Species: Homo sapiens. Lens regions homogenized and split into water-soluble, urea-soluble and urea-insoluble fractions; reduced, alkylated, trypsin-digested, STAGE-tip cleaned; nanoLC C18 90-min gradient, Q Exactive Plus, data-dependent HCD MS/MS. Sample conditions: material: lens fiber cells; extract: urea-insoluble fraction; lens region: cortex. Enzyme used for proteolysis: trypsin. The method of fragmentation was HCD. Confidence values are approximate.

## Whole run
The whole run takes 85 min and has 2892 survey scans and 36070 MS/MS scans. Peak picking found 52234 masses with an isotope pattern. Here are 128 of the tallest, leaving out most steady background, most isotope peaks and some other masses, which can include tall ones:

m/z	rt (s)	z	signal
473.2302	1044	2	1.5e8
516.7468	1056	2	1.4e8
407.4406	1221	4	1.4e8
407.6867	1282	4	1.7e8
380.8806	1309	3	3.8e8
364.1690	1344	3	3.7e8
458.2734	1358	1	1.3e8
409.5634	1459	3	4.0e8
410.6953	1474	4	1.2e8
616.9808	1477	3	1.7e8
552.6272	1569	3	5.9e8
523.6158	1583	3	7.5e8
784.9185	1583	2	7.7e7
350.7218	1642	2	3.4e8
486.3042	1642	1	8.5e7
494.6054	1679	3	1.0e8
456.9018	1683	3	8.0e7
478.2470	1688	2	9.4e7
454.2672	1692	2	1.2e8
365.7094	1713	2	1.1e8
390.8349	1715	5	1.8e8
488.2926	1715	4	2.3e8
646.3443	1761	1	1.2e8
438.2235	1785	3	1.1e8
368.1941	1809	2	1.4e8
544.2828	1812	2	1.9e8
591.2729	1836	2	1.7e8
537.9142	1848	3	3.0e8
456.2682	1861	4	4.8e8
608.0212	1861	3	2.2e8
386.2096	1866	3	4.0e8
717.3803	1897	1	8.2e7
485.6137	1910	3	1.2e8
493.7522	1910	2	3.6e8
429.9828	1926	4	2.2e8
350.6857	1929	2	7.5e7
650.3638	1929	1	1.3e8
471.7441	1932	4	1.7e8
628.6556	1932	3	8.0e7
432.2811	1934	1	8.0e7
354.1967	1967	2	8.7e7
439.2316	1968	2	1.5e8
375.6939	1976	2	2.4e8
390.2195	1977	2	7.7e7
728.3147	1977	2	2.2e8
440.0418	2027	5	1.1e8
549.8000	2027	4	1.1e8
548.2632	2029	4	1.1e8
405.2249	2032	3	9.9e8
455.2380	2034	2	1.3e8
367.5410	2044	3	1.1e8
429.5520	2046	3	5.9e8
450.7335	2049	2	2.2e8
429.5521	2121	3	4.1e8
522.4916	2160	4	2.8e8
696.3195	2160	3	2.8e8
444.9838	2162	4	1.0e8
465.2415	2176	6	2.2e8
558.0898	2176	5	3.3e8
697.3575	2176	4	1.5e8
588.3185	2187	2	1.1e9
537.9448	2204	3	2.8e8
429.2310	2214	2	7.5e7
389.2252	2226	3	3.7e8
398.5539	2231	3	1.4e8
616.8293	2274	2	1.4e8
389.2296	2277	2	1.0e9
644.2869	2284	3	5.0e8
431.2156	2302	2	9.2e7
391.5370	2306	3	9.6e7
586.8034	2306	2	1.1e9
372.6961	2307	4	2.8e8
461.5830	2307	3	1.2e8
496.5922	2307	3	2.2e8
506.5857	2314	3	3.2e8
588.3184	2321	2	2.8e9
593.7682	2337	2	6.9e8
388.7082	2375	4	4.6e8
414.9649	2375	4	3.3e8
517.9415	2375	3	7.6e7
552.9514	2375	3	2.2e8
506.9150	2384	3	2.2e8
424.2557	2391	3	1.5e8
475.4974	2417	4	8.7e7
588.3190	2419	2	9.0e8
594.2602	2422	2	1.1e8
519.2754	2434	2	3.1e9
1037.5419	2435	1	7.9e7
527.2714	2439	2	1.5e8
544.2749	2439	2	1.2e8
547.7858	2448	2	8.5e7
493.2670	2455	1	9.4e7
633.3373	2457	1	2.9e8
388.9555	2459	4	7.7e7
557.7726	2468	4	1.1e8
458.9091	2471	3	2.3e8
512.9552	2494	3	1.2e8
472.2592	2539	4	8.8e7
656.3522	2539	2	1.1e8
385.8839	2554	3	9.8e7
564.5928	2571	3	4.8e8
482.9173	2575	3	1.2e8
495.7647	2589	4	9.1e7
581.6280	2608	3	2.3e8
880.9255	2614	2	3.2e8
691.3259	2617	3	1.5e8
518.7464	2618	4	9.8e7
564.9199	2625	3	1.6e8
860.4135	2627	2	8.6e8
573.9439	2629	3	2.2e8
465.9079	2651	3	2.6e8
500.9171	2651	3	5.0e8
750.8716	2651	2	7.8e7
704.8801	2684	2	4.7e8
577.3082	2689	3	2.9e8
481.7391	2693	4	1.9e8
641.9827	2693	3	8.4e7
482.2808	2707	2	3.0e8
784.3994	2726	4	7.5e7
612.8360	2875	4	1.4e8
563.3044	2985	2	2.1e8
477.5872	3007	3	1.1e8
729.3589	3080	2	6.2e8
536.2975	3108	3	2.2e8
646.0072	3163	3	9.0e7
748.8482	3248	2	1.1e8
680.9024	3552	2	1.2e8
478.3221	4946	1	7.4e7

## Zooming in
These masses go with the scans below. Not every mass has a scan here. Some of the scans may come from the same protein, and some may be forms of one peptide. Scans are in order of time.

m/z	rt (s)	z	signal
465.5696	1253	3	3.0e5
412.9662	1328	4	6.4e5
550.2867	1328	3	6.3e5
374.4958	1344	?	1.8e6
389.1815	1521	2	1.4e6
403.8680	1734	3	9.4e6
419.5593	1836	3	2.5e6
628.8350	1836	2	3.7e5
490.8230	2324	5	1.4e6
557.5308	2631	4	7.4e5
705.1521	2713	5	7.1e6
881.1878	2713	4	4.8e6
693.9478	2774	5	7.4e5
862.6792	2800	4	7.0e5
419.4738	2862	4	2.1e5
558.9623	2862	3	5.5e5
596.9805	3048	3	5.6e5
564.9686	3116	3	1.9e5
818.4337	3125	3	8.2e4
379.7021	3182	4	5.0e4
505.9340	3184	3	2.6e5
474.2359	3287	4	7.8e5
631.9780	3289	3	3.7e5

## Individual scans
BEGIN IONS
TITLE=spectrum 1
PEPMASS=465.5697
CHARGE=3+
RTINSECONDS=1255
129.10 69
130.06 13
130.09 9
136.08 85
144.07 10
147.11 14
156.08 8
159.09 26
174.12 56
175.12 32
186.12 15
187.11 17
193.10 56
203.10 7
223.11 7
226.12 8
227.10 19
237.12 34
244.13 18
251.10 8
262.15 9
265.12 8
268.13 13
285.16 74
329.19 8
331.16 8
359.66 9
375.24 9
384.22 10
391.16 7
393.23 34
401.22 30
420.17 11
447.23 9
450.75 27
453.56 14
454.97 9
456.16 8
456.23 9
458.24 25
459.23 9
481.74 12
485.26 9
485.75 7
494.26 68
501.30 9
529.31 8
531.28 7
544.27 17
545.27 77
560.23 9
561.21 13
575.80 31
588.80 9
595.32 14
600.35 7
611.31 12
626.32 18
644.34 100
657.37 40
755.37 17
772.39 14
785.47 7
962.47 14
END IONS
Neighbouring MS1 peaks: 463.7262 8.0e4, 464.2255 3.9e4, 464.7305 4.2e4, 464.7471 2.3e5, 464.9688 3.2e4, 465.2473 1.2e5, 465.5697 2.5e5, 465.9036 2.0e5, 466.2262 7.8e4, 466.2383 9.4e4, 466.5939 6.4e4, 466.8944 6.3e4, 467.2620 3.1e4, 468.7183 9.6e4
Top candidate: [Acetyl]-TTYSDKGAKPER
Confidence in the match: high, 99%
Could also be: nothing close
Protein: 4-hydroxyphenylpyruvate dioxygenase (HPD, P32754)
Annotated peaks: 136.08 imm(Y) | 144.07 b1 | 175.12 y1 | 227.10 b2-H2O | 329.19 y6++ | 331.16 int(SDK) | 393.23 y7++ | 401.22 y3 | 450.75 y8++ | 485.26 y9-H2O++ | 485.75 y9-NH3++ | 494.26 y9++ | 529.31 y4 | 575.80 y10++ | 600.35 y5 | 626.32 y11++ | 657.37 y6 | 785.47 y7

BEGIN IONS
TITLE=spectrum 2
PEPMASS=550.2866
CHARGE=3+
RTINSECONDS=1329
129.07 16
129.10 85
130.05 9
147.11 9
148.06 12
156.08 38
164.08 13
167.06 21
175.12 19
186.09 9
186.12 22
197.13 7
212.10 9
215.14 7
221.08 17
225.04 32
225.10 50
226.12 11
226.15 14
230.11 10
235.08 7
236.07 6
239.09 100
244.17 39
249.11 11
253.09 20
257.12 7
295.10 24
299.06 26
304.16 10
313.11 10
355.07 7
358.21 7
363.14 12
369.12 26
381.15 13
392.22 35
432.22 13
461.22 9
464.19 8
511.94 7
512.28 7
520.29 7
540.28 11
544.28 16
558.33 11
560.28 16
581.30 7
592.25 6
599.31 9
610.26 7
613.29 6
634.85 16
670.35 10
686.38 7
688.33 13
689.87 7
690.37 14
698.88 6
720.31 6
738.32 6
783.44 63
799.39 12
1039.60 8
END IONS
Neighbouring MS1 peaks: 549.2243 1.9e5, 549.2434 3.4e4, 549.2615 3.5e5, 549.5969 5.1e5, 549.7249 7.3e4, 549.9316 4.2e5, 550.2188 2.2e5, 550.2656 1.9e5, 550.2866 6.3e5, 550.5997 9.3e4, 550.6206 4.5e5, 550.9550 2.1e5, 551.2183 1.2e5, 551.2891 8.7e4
Top candidate: DHQTQAGKPQSLNPK
Confidence in the match: high, 99%
Could also be: nothing close
Protein: Beta-crystallin B2 (CRYBB2, P43320)
Annotated peaks: 129.10 y1-H2O | 147.11 y1 | 225.10 a2 | 226.15 y2-H2O | 235.08 b2-H2O | 244.17 y2 | 253.09 b2 | 257.12 int(QAG) | 358.21 y3 | 363.14 b3-H2O | 381.15 b3 | 392.22 y7++ | 464.19 b4-H2O | 511.94 y14+++ | 512.28 y14+++ isotope | 520.29 y10++ | 540.28 int(PQSLN) | 544.28 prec-H2O+++ | 558.33 y5 | 592.25 b5-H2O | 610.26 b5 | 634.85 y12++ | 686.38 y6 | 689.87 y13-H2O++ | 690.37 y13-NH3++ | 698.88 y13++ | 720.31 b7-H2O | 738.32 b7 | 783.44 y7 | 1039.60 y10

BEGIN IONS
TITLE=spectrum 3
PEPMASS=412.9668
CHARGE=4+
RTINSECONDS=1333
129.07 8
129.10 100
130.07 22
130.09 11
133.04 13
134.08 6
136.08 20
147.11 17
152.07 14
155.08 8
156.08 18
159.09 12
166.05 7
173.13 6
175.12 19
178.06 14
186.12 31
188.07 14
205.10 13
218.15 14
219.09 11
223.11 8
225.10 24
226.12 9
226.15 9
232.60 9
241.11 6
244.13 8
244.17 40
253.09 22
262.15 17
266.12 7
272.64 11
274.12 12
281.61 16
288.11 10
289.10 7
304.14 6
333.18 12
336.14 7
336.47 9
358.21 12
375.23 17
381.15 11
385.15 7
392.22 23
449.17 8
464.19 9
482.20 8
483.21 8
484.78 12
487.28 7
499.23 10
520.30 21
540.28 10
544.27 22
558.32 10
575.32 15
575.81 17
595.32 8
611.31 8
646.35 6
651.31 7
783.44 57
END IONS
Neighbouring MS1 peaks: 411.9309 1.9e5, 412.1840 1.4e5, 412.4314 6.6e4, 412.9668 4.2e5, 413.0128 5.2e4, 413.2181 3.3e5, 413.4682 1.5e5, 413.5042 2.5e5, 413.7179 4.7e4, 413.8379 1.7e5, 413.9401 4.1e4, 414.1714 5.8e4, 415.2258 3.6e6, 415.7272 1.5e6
The same neutral mass as scan 2, in a different charge state and at about the same time. Recurring here: that scan's b3, y1, y2, y3, y5, y7, y7++ and y10++.
Top candidate: DHQTQAGKPQSLNPK
Confidence in the match: high, 99%
Could also be: nothing close
Protein: Beta-crystallin B2 (CRYBB2, P43320)
Annotated peaks: 129.10 y1-H2O | 130.09 y1-NH3 | 147.11 y1 | 225.10 a2 | 226.15 y2-H2O | 232.60 b4-H2O++ | 244.17 y2 | 253.09 b2 | 358.21 y3 | 381.15 b3 | 392.22 y7++ | 464.19 b4-H2O | 482.20 b4 | 484.78 y9++ | 520.30 y10++ | 540.28 int(PQSLN) | 558.32 y5 | 575.81 y11-NH3++ | 783.44 y7

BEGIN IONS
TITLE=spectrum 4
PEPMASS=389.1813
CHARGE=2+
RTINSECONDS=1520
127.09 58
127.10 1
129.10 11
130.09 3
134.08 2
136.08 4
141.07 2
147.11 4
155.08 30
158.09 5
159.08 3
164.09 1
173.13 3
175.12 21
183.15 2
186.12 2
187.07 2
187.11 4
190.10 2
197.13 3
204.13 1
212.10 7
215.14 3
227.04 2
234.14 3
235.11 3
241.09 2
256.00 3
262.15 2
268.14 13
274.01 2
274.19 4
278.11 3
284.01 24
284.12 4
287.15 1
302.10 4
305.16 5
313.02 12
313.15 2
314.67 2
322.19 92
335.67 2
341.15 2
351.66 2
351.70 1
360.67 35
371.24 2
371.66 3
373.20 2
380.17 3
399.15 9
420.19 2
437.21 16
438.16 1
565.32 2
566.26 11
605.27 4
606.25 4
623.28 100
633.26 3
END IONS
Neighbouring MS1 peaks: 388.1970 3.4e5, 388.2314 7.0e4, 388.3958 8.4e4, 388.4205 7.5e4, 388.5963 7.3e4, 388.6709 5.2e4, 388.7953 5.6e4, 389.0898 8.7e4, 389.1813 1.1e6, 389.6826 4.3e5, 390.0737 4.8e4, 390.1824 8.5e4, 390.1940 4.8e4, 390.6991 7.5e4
Top candidate: GPGEDFR
Confidence in the match: high, 99%
Could also be: nothing close
Protein: Prostaglandin-H2 D-isomerase (PTGDS, P41222)
Annotated peaks: 127.09 a2 | 155.08 b2 | 158.09 y1-NH3 | 159.08 int(GE-CO) | 175.12 y1 | 187.07 int(GE) | 212.10 b3 | 284.12 int(PGE) | 302.10 int(GED) | 305.16 y2-NH3 | 313.15 a4 | 322.19 y2 | 341.15 b4 | 351.66 y6-H2O++ | 360.67 y6++ | 380.17 prec-H2O++ | 399.15 int(PGED) | 420.19 y3-NH3 | 437.21 y3 | 438.16 b5-H2O | 566.26 y4 | 605.27 y5-H2O | 606.25 y5-NH3 | 623.28 y5

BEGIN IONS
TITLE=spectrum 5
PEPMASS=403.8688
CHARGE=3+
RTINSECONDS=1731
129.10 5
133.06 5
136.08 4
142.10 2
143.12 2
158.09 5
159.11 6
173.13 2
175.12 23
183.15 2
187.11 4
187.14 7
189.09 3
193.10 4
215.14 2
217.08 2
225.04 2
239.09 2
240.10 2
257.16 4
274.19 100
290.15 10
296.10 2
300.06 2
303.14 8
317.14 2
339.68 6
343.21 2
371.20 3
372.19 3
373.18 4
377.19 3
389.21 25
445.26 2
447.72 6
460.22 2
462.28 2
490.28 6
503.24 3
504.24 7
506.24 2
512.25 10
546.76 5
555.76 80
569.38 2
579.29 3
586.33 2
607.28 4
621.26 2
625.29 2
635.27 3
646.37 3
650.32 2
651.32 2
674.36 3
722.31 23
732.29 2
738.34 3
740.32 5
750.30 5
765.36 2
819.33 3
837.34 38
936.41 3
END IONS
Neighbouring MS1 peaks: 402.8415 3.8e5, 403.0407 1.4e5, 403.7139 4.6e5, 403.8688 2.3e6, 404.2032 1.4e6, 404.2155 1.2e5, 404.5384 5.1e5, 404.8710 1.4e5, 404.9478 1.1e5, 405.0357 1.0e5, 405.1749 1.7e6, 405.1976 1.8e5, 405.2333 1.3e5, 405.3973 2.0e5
Top candidate: SVRFSEAEQ[Deamidated]R
Confidence in the match: medium, 75%
Could also be: nothing close
Protein: DNA replication licensing factor MCM7 (MCM7, P33993), if the peptide is right
Annotated peaks: 158.09 y1-NH3 | 159.11 a2 | 175.12 y1 | 187.11 b2 | 317.14 y5++ | 343.21 b3 | 462.28 a4 | 490.28 b4 | 503.24 y8-H2O++ | 504.24 y4 | 512.25 y8++

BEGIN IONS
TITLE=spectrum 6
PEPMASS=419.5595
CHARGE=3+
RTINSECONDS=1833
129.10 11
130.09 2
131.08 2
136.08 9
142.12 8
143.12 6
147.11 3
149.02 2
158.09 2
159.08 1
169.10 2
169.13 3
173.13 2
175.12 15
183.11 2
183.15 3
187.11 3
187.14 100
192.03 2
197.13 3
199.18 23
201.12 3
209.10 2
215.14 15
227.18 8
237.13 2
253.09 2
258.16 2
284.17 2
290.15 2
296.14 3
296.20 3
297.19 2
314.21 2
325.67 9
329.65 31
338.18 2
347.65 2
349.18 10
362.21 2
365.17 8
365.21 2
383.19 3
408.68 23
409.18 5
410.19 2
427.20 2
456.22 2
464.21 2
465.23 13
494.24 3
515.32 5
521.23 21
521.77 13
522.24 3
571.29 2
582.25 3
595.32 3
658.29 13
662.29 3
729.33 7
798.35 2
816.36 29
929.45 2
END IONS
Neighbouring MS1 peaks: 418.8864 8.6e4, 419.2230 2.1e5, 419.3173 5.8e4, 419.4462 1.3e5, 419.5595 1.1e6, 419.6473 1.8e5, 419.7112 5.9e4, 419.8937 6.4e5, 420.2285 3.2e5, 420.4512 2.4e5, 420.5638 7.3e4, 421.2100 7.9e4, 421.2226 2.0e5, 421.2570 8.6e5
Top candidate: TILISAHGN[Deamidated]SSR
Confidence in the match: high, 99%
Could also be: nothing close
Protein: Bisphosphoglycerate mutase (BPGM, P07738)
Annotated peaks: 131.08 int(SA-CO) | 158.09 y1-NH3 | 159.08 int(SA) | 173.13 int(IS-CO) | 175.12 y1 | 183.11 int(IS-H2O) | 187.14 a2 | 197.13 b2-H2O | 199.18 int(IL-CO) | 201.12 int(IS) | 209.10 int(AH) | 215.14 b2 | 227.18 int(IL) | 296.14 int(SAH) | 296.20 int(LIS-H2O) | 314.21 int(LIS) | 329.65 y6++ | 349.18 y3 | 365.17 y7++ | 408.68 y8++ | 456.22 y9-H2O++ | 464.21 y4 | 465.23 y9++ | 521.23 y5 | 521.77 y10++ | 658.29 y6 | 729.33 y7 | 798.35 y8-H2O | 816.36 y8 | 929.45 y9

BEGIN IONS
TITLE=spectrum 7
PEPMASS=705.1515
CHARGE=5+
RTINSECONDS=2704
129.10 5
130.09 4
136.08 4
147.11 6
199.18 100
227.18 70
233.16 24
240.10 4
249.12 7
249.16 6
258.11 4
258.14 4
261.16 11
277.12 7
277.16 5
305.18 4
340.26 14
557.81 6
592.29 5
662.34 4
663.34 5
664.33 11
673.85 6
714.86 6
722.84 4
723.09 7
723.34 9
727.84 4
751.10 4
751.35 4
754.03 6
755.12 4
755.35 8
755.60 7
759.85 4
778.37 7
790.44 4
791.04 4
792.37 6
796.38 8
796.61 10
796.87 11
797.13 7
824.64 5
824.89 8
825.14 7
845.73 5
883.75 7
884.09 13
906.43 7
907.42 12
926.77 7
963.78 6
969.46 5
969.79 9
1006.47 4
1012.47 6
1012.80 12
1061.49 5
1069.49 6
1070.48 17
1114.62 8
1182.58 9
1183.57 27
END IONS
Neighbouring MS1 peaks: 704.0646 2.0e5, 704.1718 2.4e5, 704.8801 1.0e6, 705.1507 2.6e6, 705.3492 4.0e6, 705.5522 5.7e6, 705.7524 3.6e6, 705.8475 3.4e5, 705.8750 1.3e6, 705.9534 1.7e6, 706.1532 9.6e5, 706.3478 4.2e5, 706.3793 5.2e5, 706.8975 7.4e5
Top candidate: IIIFEQENFQGHSH[Carbamidomethyl]ELNGPC[Carbamidomethyl]PNLKETGVEK
Confidence in the match: very low, 15%
Could also be: IIIFEQENFQGH[Carbamidomethyl]SHELNGPC[Carbamidomethyl]PNLKETGVEK (very low, 15%)
The site of the modification is ambiguous.
Protein: Beta-crystallin B2 (CRYBB2, P43320), if the peptide is right
Annotated peaks (best match): 129.10 y1-H2O | 130.09 y1-NH3 | 147.11 y1 | 199.18 a2 | 227.18 b2 | 233.16 int(IF-CO) | 249.12 int(FE-CO) | 258.14 y2-H2O | 261.16 int(IF) | 277.12 int(FE) | 340.26 b3 | 557.81 y10++ | 662.34 y6 | 714.86 y13++ | 754.03 y20+++ | 790.44 y7 | 845.73 y22+++ | 883.75 y23+++ | 884.09 y23+++ isotope | 926.77 y24+++ | 969.46 y25+++ | 1012.47 y26+++ | 1012.80 y26+++ isotope | 1061.49 y27+++ | 1114.62 y10

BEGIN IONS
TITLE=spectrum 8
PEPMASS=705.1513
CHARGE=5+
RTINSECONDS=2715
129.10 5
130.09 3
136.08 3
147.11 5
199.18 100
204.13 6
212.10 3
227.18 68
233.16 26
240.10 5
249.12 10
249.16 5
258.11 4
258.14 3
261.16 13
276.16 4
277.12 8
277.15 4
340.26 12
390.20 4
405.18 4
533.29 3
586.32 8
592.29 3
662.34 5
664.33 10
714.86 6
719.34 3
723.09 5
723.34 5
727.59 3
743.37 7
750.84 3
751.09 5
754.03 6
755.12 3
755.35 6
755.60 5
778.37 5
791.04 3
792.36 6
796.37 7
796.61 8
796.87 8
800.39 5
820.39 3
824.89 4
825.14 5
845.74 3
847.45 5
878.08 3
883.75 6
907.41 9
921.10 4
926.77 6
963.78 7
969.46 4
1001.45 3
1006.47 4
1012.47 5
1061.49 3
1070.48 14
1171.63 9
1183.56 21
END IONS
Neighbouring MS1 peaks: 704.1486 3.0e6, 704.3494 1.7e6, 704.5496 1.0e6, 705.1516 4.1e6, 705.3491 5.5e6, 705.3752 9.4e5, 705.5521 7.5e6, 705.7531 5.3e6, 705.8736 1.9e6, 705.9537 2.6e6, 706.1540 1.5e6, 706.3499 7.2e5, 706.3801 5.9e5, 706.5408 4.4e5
Top candidate: IIIFEQENFQGHSHELNGPC[Carbamidomethyl]PNLK[Carbamidomethyl]ETGVEK
Confidence in the match: fairly high, 85%
Could also be: nothing close
Protein: Beta-crystallin B2 (CRYBB2, P43320)
Annotated peaks: 129.10 y1-H2O | 130.09 y1-NH3 | 147.11 y1 | 199.18 a2 | 212.10 int(PN) | 227.18 b2 | 233.16 int(IF-CO) | 240.10 int(EQ-H2O) | 249.12 int(FE-CO) | 258.11 int(EQ) | 258.14 y2-H2O | 261.16 int(IF) | 276.16 y2 | 277.12 int(FE) | 340.26 b3 | 390.20 int(IFE) | 405.18 int(FEQ) | 533.29 y5 | 586.32 y10++ | 662.34 y6 | 714.86 y12++ | 743.37 y13++ | 754.03 y20+++ | 800.39 y14++ | 845.74 y22+++ | 847.45 y7 | 883.75 y23+++ | 926.77 y24+++ | 969.46 y25+++ | 1012.47 y26+++ | 1061.49 y27+++ | 1171.63 y10

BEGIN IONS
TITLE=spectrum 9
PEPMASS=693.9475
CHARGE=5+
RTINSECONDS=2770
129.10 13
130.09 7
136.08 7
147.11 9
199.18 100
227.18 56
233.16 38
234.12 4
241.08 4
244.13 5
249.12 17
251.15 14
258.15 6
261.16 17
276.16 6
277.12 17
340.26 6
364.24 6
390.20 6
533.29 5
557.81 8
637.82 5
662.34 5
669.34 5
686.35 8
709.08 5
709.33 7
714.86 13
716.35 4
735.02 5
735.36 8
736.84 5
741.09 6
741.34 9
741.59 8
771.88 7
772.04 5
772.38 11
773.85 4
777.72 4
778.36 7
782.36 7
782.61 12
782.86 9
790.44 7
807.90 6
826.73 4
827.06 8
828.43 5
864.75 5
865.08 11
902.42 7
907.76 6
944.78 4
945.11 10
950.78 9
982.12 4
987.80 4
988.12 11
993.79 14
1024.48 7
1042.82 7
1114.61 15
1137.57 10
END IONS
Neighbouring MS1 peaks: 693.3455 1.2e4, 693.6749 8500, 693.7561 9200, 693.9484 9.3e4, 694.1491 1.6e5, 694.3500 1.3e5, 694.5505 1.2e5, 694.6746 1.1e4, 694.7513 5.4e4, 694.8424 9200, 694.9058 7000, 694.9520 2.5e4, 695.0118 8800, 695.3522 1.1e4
Top candidate: IIIFEQENFQGHSHELNGPC[Carbamidomethyl]PNLKETGVEK picked at isotope +1
Confidence in the match: medium, 80%
Could also be: nothing close
Protein: Beta-crystallin B2 (CRYBB2, P43320), if the peptide is right
Annotated peaks: 129.10 y1-H2O | 130.09 y1-NH3 | 147.11 y1 | 199.18 a2 | 227.18 b2 | 233.16 int(IF-CO) | 249.12 int(FE-CO) | 258.15 y2-H2O | 261.16 int(IF) | 276.16 y2 | 277.12 int(FE) | 340.26 b3 | 390.20 int(IFE) | 533.29 y5 | 557.81 y10++ | 637.82 y11++ | 662.34 y6 | 686.35 y12++ | 714.86 y13++ | 735.02 y20+++ | 735.36 y20+++ isotope | 771.88 y14++ | 772.38 b13++ | 790.44 y7 | 826.73 y22+++ | 827.06 y22+++ isotope | 828.43 y15++ | 864.75 y23+++ | 865.08 y23+++ isotope | 907.76 y24+++ | 1114.61 y10

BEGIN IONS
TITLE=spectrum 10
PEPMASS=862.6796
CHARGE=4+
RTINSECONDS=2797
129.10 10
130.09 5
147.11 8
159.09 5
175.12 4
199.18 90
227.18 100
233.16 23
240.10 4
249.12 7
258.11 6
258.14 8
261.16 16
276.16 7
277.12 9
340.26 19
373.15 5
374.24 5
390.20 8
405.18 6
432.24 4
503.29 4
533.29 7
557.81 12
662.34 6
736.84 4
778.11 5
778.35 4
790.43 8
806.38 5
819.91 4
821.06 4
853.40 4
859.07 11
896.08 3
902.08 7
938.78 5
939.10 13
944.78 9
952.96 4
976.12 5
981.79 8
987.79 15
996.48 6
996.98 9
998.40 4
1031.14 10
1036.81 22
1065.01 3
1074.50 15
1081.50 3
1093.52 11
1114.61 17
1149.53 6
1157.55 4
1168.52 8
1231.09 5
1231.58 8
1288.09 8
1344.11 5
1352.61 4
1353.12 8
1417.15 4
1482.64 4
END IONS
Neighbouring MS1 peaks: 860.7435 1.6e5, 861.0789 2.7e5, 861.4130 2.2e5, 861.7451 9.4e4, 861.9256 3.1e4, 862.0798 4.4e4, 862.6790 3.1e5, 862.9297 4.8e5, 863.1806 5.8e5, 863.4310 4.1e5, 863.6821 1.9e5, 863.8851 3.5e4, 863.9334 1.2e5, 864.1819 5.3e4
Compared with scan 8, the neutral mass is about 74.03 Da lighter. Shared peaks include that scan's b2, b3, y1, y2, y5 and y6. Shifted by that mass, divided by the ion's charge: that scan's y22+++ to 821.06, y23+++ to 859.07, y24+++ to 902.08, y25+++ to 944.78, y26+++ to 987.79.
Top candidate: IIIFEQENFQGHSHELN[Ammonia-loss]GPC[Carbamidomethyl]PNLKETGVEK
Confidence in the match: medium, 70%
Could also be: nothing close
Protein: Beta-crystallin B2 (CRYBB2, P43320), if the peptide is right
Annotated peaks: 129.10 y1-H2O | 130.09 y1-NH3 | 147.11 y1 | 199.18 a2 | 227.18 b2 | 233.16 int(IF-CO) | 240.10 int(EQ-H2O) | 249.12 int(FE-CO) | 258.11 int(EQ) | 258.14 y2-H2O | 261.16 int(IF) | 276.16 y2 | 277.12 int(FE) | 340.26 b3 | 374.24 int(IIF) | 390.20 int(IFE) | 405.18 int(FEQ) | 432.24 y4 | 503.29 int(IIFE) | 533.29 y5 | 557.81 y10++ | 662.34 y6 | 790.43 y7 | 819.91 y15++ | 821.06 y22+++ | 859.07 y23+++ | 902.08 y24+++ | 944.78 y25+++ | 952.96 y17++ | 987.79 y26+++ | 996.48 y18++ | 996.98 y18++ isotope | 1036.81 y27+++ | 1065.01 y19++ | 1074.50 y28+++ | 1093.52 y20++ | 1114.61 y10 | 1157.55 y21++ | 1231.09 y22++ | 1288.09 y23++ | 1344.11 y24-NH3++ | 1352.61 y24++ | 1353.12 y24++ isotope

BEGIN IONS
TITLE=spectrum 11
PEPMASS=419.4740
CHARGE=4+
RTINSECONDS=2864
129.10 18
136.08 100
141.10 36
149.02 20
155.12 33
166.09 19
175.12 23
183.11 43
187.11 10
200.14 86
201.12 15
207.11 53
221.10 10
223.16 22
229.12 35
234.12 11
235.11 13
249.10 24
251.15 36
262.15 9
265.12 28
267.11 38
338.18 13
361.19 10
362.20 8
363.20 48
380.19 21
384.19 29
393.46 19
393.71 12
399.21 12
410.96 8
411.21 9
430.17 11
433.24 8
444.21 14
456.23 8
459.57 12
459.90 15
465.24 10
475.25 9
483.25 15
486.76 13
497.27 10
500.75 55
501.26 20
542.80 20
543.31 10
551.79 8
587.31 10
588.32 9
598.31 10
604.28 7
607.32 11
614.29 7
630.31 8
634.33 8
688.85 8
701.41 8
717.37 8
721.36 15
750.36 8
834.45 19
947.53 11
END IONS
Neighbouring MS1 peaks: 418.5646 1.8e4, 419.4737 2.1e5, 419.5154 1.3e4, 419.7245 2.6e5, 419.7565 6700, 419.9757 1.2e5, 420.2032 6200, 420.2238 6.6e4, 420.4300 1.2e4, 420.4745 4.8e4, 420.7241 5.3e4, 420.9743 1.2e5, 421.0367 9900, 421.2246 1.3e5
Top candidate: NIAYEHILSHLHEV
Confidence in the match: high, 99%
Could also be: nothing close
Protein: Carbonic anhydrase 14 (CA14, Q9ULX7)
Annotated peaks: 136.08 imm(Y) | 200.14 a2 | 229.12 y2-H2O | 338.18 int(LSH) | 361.19 y6++ | 362.20 y9+++ | 380.19 int(EHI) | 384.19 y3 | 459.57 y11+++ | 459.90 y11+++ isotope | 483.25 y12+++ | 497.27 y4 | 542.80 y9++ | 598.31 y10-H2O++ | 607.32 y10++ | 634.33 y5 | 688.85 y11++ | 721.36 y6 | 834.45 y7 | 947.53 y8

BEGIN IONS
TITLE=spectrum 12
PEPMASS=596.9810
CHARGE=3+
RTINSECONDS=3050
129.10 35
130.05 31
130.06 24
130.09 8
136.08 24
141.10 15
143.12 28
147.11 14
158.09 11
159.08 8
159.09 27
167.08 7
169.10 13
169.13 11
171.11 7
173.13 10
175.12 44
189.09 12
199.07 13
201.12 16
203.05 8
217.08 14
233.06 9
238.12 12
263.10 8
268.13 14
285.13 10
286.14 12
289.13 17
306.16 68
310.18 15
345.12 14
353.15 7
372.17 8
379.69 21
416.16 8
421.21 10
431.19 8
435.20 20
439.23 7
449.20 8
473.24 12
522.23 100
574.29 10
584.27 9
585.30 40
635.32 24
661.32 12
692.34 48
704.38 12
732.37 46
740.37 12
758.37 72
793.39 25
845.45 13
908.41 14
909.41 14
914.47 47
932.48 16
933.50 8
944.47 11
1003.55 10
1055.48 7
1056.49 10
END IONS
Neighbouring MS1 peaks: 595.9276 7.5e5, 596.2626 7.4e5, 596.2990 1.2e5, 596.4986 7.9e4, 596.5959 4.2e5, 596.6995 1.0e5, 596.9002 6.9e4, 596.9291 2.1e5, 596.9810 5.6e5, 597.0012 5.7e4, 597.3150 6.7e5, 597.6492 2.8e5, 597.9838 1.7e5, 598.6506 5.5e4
Top candidate: ERGLEFLSVPSTYYK
Confidence in the match: high, 99%
Could also be: nothing close
Protein: 4-hydroxyphenylpyruvate dioxygenase (HPD, P32754)
Annotated peaks: 129.10 y1-H2O | 130.09 y1-NH3 | 136.08 imm(Y) | 147.11 y1 | 268.13 int(PST-H2O) | 286.14 int(PST) | 310.18 y2 | 379.69 y6++ | 449.20 int(PSTY) | 473.24 y3 | 574.29 y4 | 585.30 b5 | 661.32 y5 | 732.37 b6 | 740.37 b13++ | 758.37 y6 | 845.45 b7 | 914.47 b8-H2O | 932.48 b8 | 944.47 y8

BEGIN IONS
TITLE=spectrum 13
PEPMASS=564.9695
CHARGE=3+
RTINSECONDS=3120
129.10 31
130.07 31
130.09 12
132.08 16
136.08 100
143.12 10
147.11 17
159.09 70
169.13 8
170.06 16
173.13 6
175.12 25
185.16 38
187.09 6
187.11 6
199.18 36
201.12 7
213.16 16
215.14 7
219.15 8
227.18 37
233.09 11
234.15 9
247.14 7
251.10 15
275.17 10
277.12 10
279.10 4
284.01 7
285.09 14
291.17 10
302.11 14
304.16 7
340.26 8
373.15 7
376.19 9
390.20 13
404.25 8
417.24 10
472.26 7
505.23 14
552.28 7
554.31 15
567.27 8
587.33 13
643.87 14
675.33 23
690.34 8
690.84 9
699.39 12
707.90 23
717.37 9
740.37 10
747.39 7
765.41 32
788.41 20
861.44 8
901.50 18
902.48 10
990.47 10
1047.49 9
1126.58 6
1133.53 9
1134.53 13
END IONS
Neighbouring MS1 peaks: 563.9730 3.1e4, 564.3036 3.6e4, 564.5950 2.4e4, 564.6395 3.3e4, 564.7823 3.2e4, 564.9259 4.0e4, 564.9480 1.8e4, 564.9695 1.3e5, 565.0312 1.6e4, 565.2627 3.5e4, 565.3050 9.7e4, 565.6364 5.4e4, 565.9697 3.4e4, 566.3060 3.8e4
Top candidate: YN[Deamidated]QLLRIEEELGSK
Confidence in the match: high, 99%
Could also be: nothing close
Protein: Alpha-enolase (ENO1, P06733)
Annotated peaks: 129.10 y1-H2O | 130.09 y1-NH3 | 136.08 imm(Y) | 147.11 y1 | 234.15 y2 | 251.10 a2 | 279.10 b2 | 291.17 y3 | 404.25 y4 | 587.33 y10++ | 643.87 y11++ | 707.90 y12++ | 765.41 y13++

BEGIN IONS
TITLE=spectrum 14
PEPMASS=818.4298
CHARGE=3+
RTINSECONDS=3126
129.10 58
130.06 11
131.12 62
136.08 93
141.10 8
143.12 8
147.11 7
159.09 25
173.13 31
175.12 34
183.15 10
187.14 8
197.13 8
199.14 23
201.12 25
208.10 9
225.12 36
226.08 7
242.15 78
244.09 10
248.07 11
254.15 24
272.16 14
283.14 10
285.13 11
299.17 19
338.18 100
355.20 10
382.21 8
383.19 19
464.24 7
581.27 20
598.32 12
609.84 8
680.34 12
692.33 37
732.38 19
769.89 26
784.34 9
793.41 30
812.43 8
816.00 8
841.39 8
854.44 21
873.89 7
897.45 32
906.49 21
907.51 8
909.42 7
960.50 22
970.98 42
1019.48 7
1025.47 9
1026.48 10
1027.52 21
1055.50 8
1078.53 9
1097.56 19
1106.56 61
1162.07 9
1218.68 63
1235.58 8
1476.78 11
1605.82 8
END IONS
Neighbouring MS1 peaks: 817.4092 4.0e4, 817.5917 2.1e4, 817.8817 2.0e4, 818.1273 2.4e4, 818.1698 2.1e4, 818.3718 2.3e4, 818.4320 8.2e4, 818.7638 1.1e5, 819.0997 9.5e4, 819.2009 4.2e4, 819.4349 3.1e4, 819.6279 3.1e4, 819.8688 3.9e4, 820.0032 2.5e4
Top candidate: LQGTLFSTEEEPSKLLVQN[Deamidated]YR
Confidence in the match: fairly high, 90%
Could also be: LQGTLFSTEEEPSKLLVQ[Deamidated]NYR (very low, 10%)
The site of the modification is ambiguous.
Protein: Carbonic anhydrase 14 (CA14, Q9ULX7)
Annotated peaks (best match): 136.08 imm(Y) | 175.12 y1 | 225.12 b2-NH3 | 242.15 b2 | 244.09 int(QN[Deamidated]) | 254.15 int(GTL-H2O) | 272.16 int(GTL) | 299.17 b3 | 338.18 y2 | 382.21 b4-H2O | 383.19 b4-NH3 | 581.27 y4 | 609.84 y10++ | 680.34 y5 | 793.41 y6 | 897.45 y15++ | 906.49 y7 | 970.98 y16++ | 1027.52 y17++ | 1097.56 y19-H2O++ | 1106.56 y19++ | 1162.07 y20-NH3++ | 1218.68 y10 | 1235.58 b11 | 1476.78 y12 | 1605.82 y13

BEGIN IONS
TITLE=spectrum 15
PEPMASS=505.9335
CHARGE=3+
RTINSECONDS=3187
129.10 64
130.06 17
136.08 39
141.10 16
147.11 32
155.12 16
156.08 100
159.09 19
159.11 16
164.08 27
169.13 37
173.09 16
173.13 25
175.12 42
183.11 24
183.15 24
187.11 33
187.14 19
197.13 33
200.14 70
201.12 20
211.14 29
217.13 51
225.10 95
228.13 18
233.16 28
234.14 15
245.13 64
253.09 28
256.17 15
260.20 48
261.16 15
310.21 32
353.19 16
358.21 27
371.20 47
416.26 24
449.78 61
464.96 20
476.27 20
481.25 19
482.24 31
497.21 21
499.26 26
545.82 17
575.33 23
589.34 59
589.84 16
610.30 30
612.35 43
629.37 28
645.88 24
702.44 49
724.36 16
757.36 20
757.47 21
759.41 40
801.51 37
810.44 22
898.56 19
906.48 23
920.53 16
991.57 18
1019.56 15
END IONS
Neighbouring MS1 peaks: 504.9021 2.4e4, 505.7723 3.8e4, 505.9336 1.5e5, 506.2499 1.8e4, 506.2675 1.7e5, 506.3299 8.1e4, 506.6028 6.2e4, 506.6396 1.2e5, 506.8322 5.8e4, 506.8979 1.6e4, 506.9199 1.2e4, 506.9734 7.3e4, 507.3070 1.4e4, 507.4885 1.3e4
Top candidate: DHPFLFFIQHSK
Confidence in the match: high, 99%
Could also be: nothing close
Protein: Serpin B6 (SERPINB6, P35237)
Annotated peaks: 129.10 y1-H2O | 147.11 y1 | 225.10 a2 | 234.14 y2 | 253.09 b2 | 353.19 y3-H2O | 358.21 int(PFL) | 371.20 y3 | 481.25 y4-H2O | 482.24 y4-NH3 | 497.21 b4 | 499.26 y4 | 610.30 b5 | 612.35 y5 | 757.36 b6 | 759.41 y6 | 906.48 y7 | 1019.56 y8

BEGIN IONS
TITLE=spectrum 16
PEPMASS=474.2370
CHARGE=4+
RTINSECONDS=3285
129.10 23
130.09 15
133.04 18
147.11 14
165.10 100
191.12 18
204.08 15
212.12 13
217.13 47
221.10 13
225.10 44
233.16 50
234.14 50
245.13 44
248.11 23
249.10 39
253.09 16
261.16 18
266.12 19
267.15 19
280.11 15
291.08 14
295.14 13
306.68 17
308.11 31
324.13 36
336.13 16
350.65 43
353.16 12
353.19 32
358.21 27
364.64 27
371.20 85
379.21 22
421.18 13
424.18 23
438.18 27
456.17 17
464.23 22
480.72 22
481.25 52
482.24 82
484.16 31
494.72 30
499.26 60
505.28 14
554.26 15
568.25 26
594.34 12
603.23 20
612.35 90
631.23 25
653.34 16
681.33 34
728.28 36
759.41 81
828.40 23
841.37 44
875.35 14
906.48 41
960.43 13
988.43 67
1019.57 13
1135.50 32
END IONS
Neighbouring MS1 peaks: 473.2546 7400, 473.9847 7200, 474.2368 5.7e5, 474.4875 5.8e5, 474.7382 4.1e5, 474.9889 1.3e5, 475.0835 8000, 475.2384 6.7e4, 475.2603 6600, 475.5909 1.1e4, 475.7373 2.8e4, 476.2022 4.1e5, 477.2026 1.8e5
Against scan 15, the neutral mass is about 378.14 Da heavier. The peaks in common include scan 15's y1, y2, y3, y4, y5, y6, y7 and y8. Shifted by that mass: scan 15's b2 to 631.23 (b5 here), b4 to 875.35 (b7 here), b5 to 988.43 (b8 here), b6 to 1135.50 (b9 here).
Top candidate: FC[Carbamidomethyl]ADHPFLFFIQHSK
Confidence in the match: high, 99%
Could also be: nothing close
Protein: Serpin B6 (SERPINB6, P35237)
Annotated peaks: 129.10 y1-H2O | 130.09 y1-NH3 | 133.04 imm(C(cam)) | 147.11 y1 | 217.13 int(PF-CO) | 225.10 int(HS) | 233.16 int(FL-CO) | 234.14 y2 | 245.13 int(PF) | 253.09 int(DH) | 261.16 int(FL) | 266.12 int(QH) | 267.15 int(FF-CO) | 280.11 a2 | 295.14 int(FF) | 306.68 y5++ | 308.11 b2 | 324.13 int(ADH) | 353.16 int(QHS) | 353.19 y3-H2O | 358.21 int(PFL) | 364.64 b6++ | 371.20 y3 | 379.21 int(IQH) | 421.18 int(ADHP) | 438.18 b7++ | 481.25 y4-H2O | 482.24 y4-NH3 | 484.16 int(C[Carbamidomethyl]ADH) | 494.72 b8++ | 499.26 y4 | 505.28 int(PFLF) | 554.26 b13+++ | 594.34 y5-H2O | 603.23 a5 | 612.35 y5 | 631.23 b5 | 728.28 b6 | 759.41 y6 | 875.35 b7 | 906.48 y7 | 960.43 a8 | 988.43 b8 | 1019.57 y8 | 1135.50 b9

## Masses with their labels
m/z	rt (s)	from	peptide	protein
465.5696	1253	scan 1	[Acetyl]-TTYSDKGAKPER	HPD
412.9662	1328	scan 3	DHQTQAGKPQSLNPK	CRYBB2
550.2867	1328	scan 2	DHQTQAGKPQSLNPK	CRYBB2
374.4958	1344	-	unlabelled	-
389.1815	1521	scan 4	GPGEDFR	PTGDS
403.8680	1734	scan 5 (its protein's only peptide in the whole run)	SVRFSEAEQ[Deamidated]R (uncertain)	MCM7, if the peptide is right (rests on one peptide)
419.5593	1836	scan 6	TILISAHGN[Deamidated]SSR	BPGM
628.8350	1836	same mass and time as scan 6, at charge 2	TILISAHGN[Deamidated]SSR	BPGM
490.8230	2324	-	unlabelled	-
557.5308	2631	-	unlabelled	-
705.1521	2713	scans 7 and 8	IIIFEQENFQGHSHELNGPC[Carbamidomethyl]PNLK[Carbamidomethyl]ETGVEK	CRYBB2
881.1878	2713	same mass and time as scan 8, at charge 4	IIIFEQENFQGHSHELNGPC[Carbamidomethyl]PNLK[Carbamidomethyl]ETGVEK	CRYBB2
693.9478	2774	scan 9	IIIFEQENFQGHSHELNGPC[Carbamidomethyl]PNLKETGVEK picked at isotope +1 (uncertain)	CRYBB2, if the peptide is right
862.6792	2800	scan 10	IIIFEQENFQGHSHELN[Ammonia-loss]GPC[Carbamidomethyl]PNLKETGVEK (uncertain)	CRYBB2, if the peptide is right
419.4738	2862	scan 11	NIAYEHILSHLHEV	CA14
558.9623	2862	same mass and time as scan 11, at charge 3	NIAYEHILSHLHEV	CA14
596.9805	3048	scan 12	ERGLEFLSVPSTYYK	HPD
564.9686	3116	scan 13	YN[Deamidated]QLLRIEEELGSK	ENO1
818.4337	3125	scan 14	LQGTLFSTEEEPSKLLVQN[Deamidated]YR (site uncertain)	CA14
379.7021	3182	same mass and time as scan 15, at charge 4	DHPFLFFIQHSK	SERPINB6
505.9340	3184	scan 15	DHPFLFFIQHSK	SERPINB6
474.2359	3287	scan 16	FC[Carbamidomethyl]ADHPFLFFIQHSK	SERPINB6
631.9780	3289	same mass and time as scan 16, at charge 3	FC[Carbamidomethyl]ADHPFLFFIQHSK	SERPINB6

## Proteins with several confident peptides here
- Scans 1 and 12: 2 peptides of 4-hydroxyphenylpyruvate dioxygenase (HPD, P32754). These scans cover residues 2-13 and 283-297 of its 393 residues.
- Scans 2, 3 and 8: 2 peptides of Beta-crystallin B2 (CRYBB2, P43320). These scans cover residues 4-48 of its 205 residues. Scans 7, 9 and 10 may belong here too.
- Scans 11 and 14: 2 peptides of Carbonic anhydrase 14 (CA14, Q9ULX7). These scans cover residues 171-184 and 244-264 of its 337 residues.
- Scans 15 and 16: 2 peptides of Serpin B6 (SERPINB6, P35237). These scans cover residues 349-363 of its 376 residues.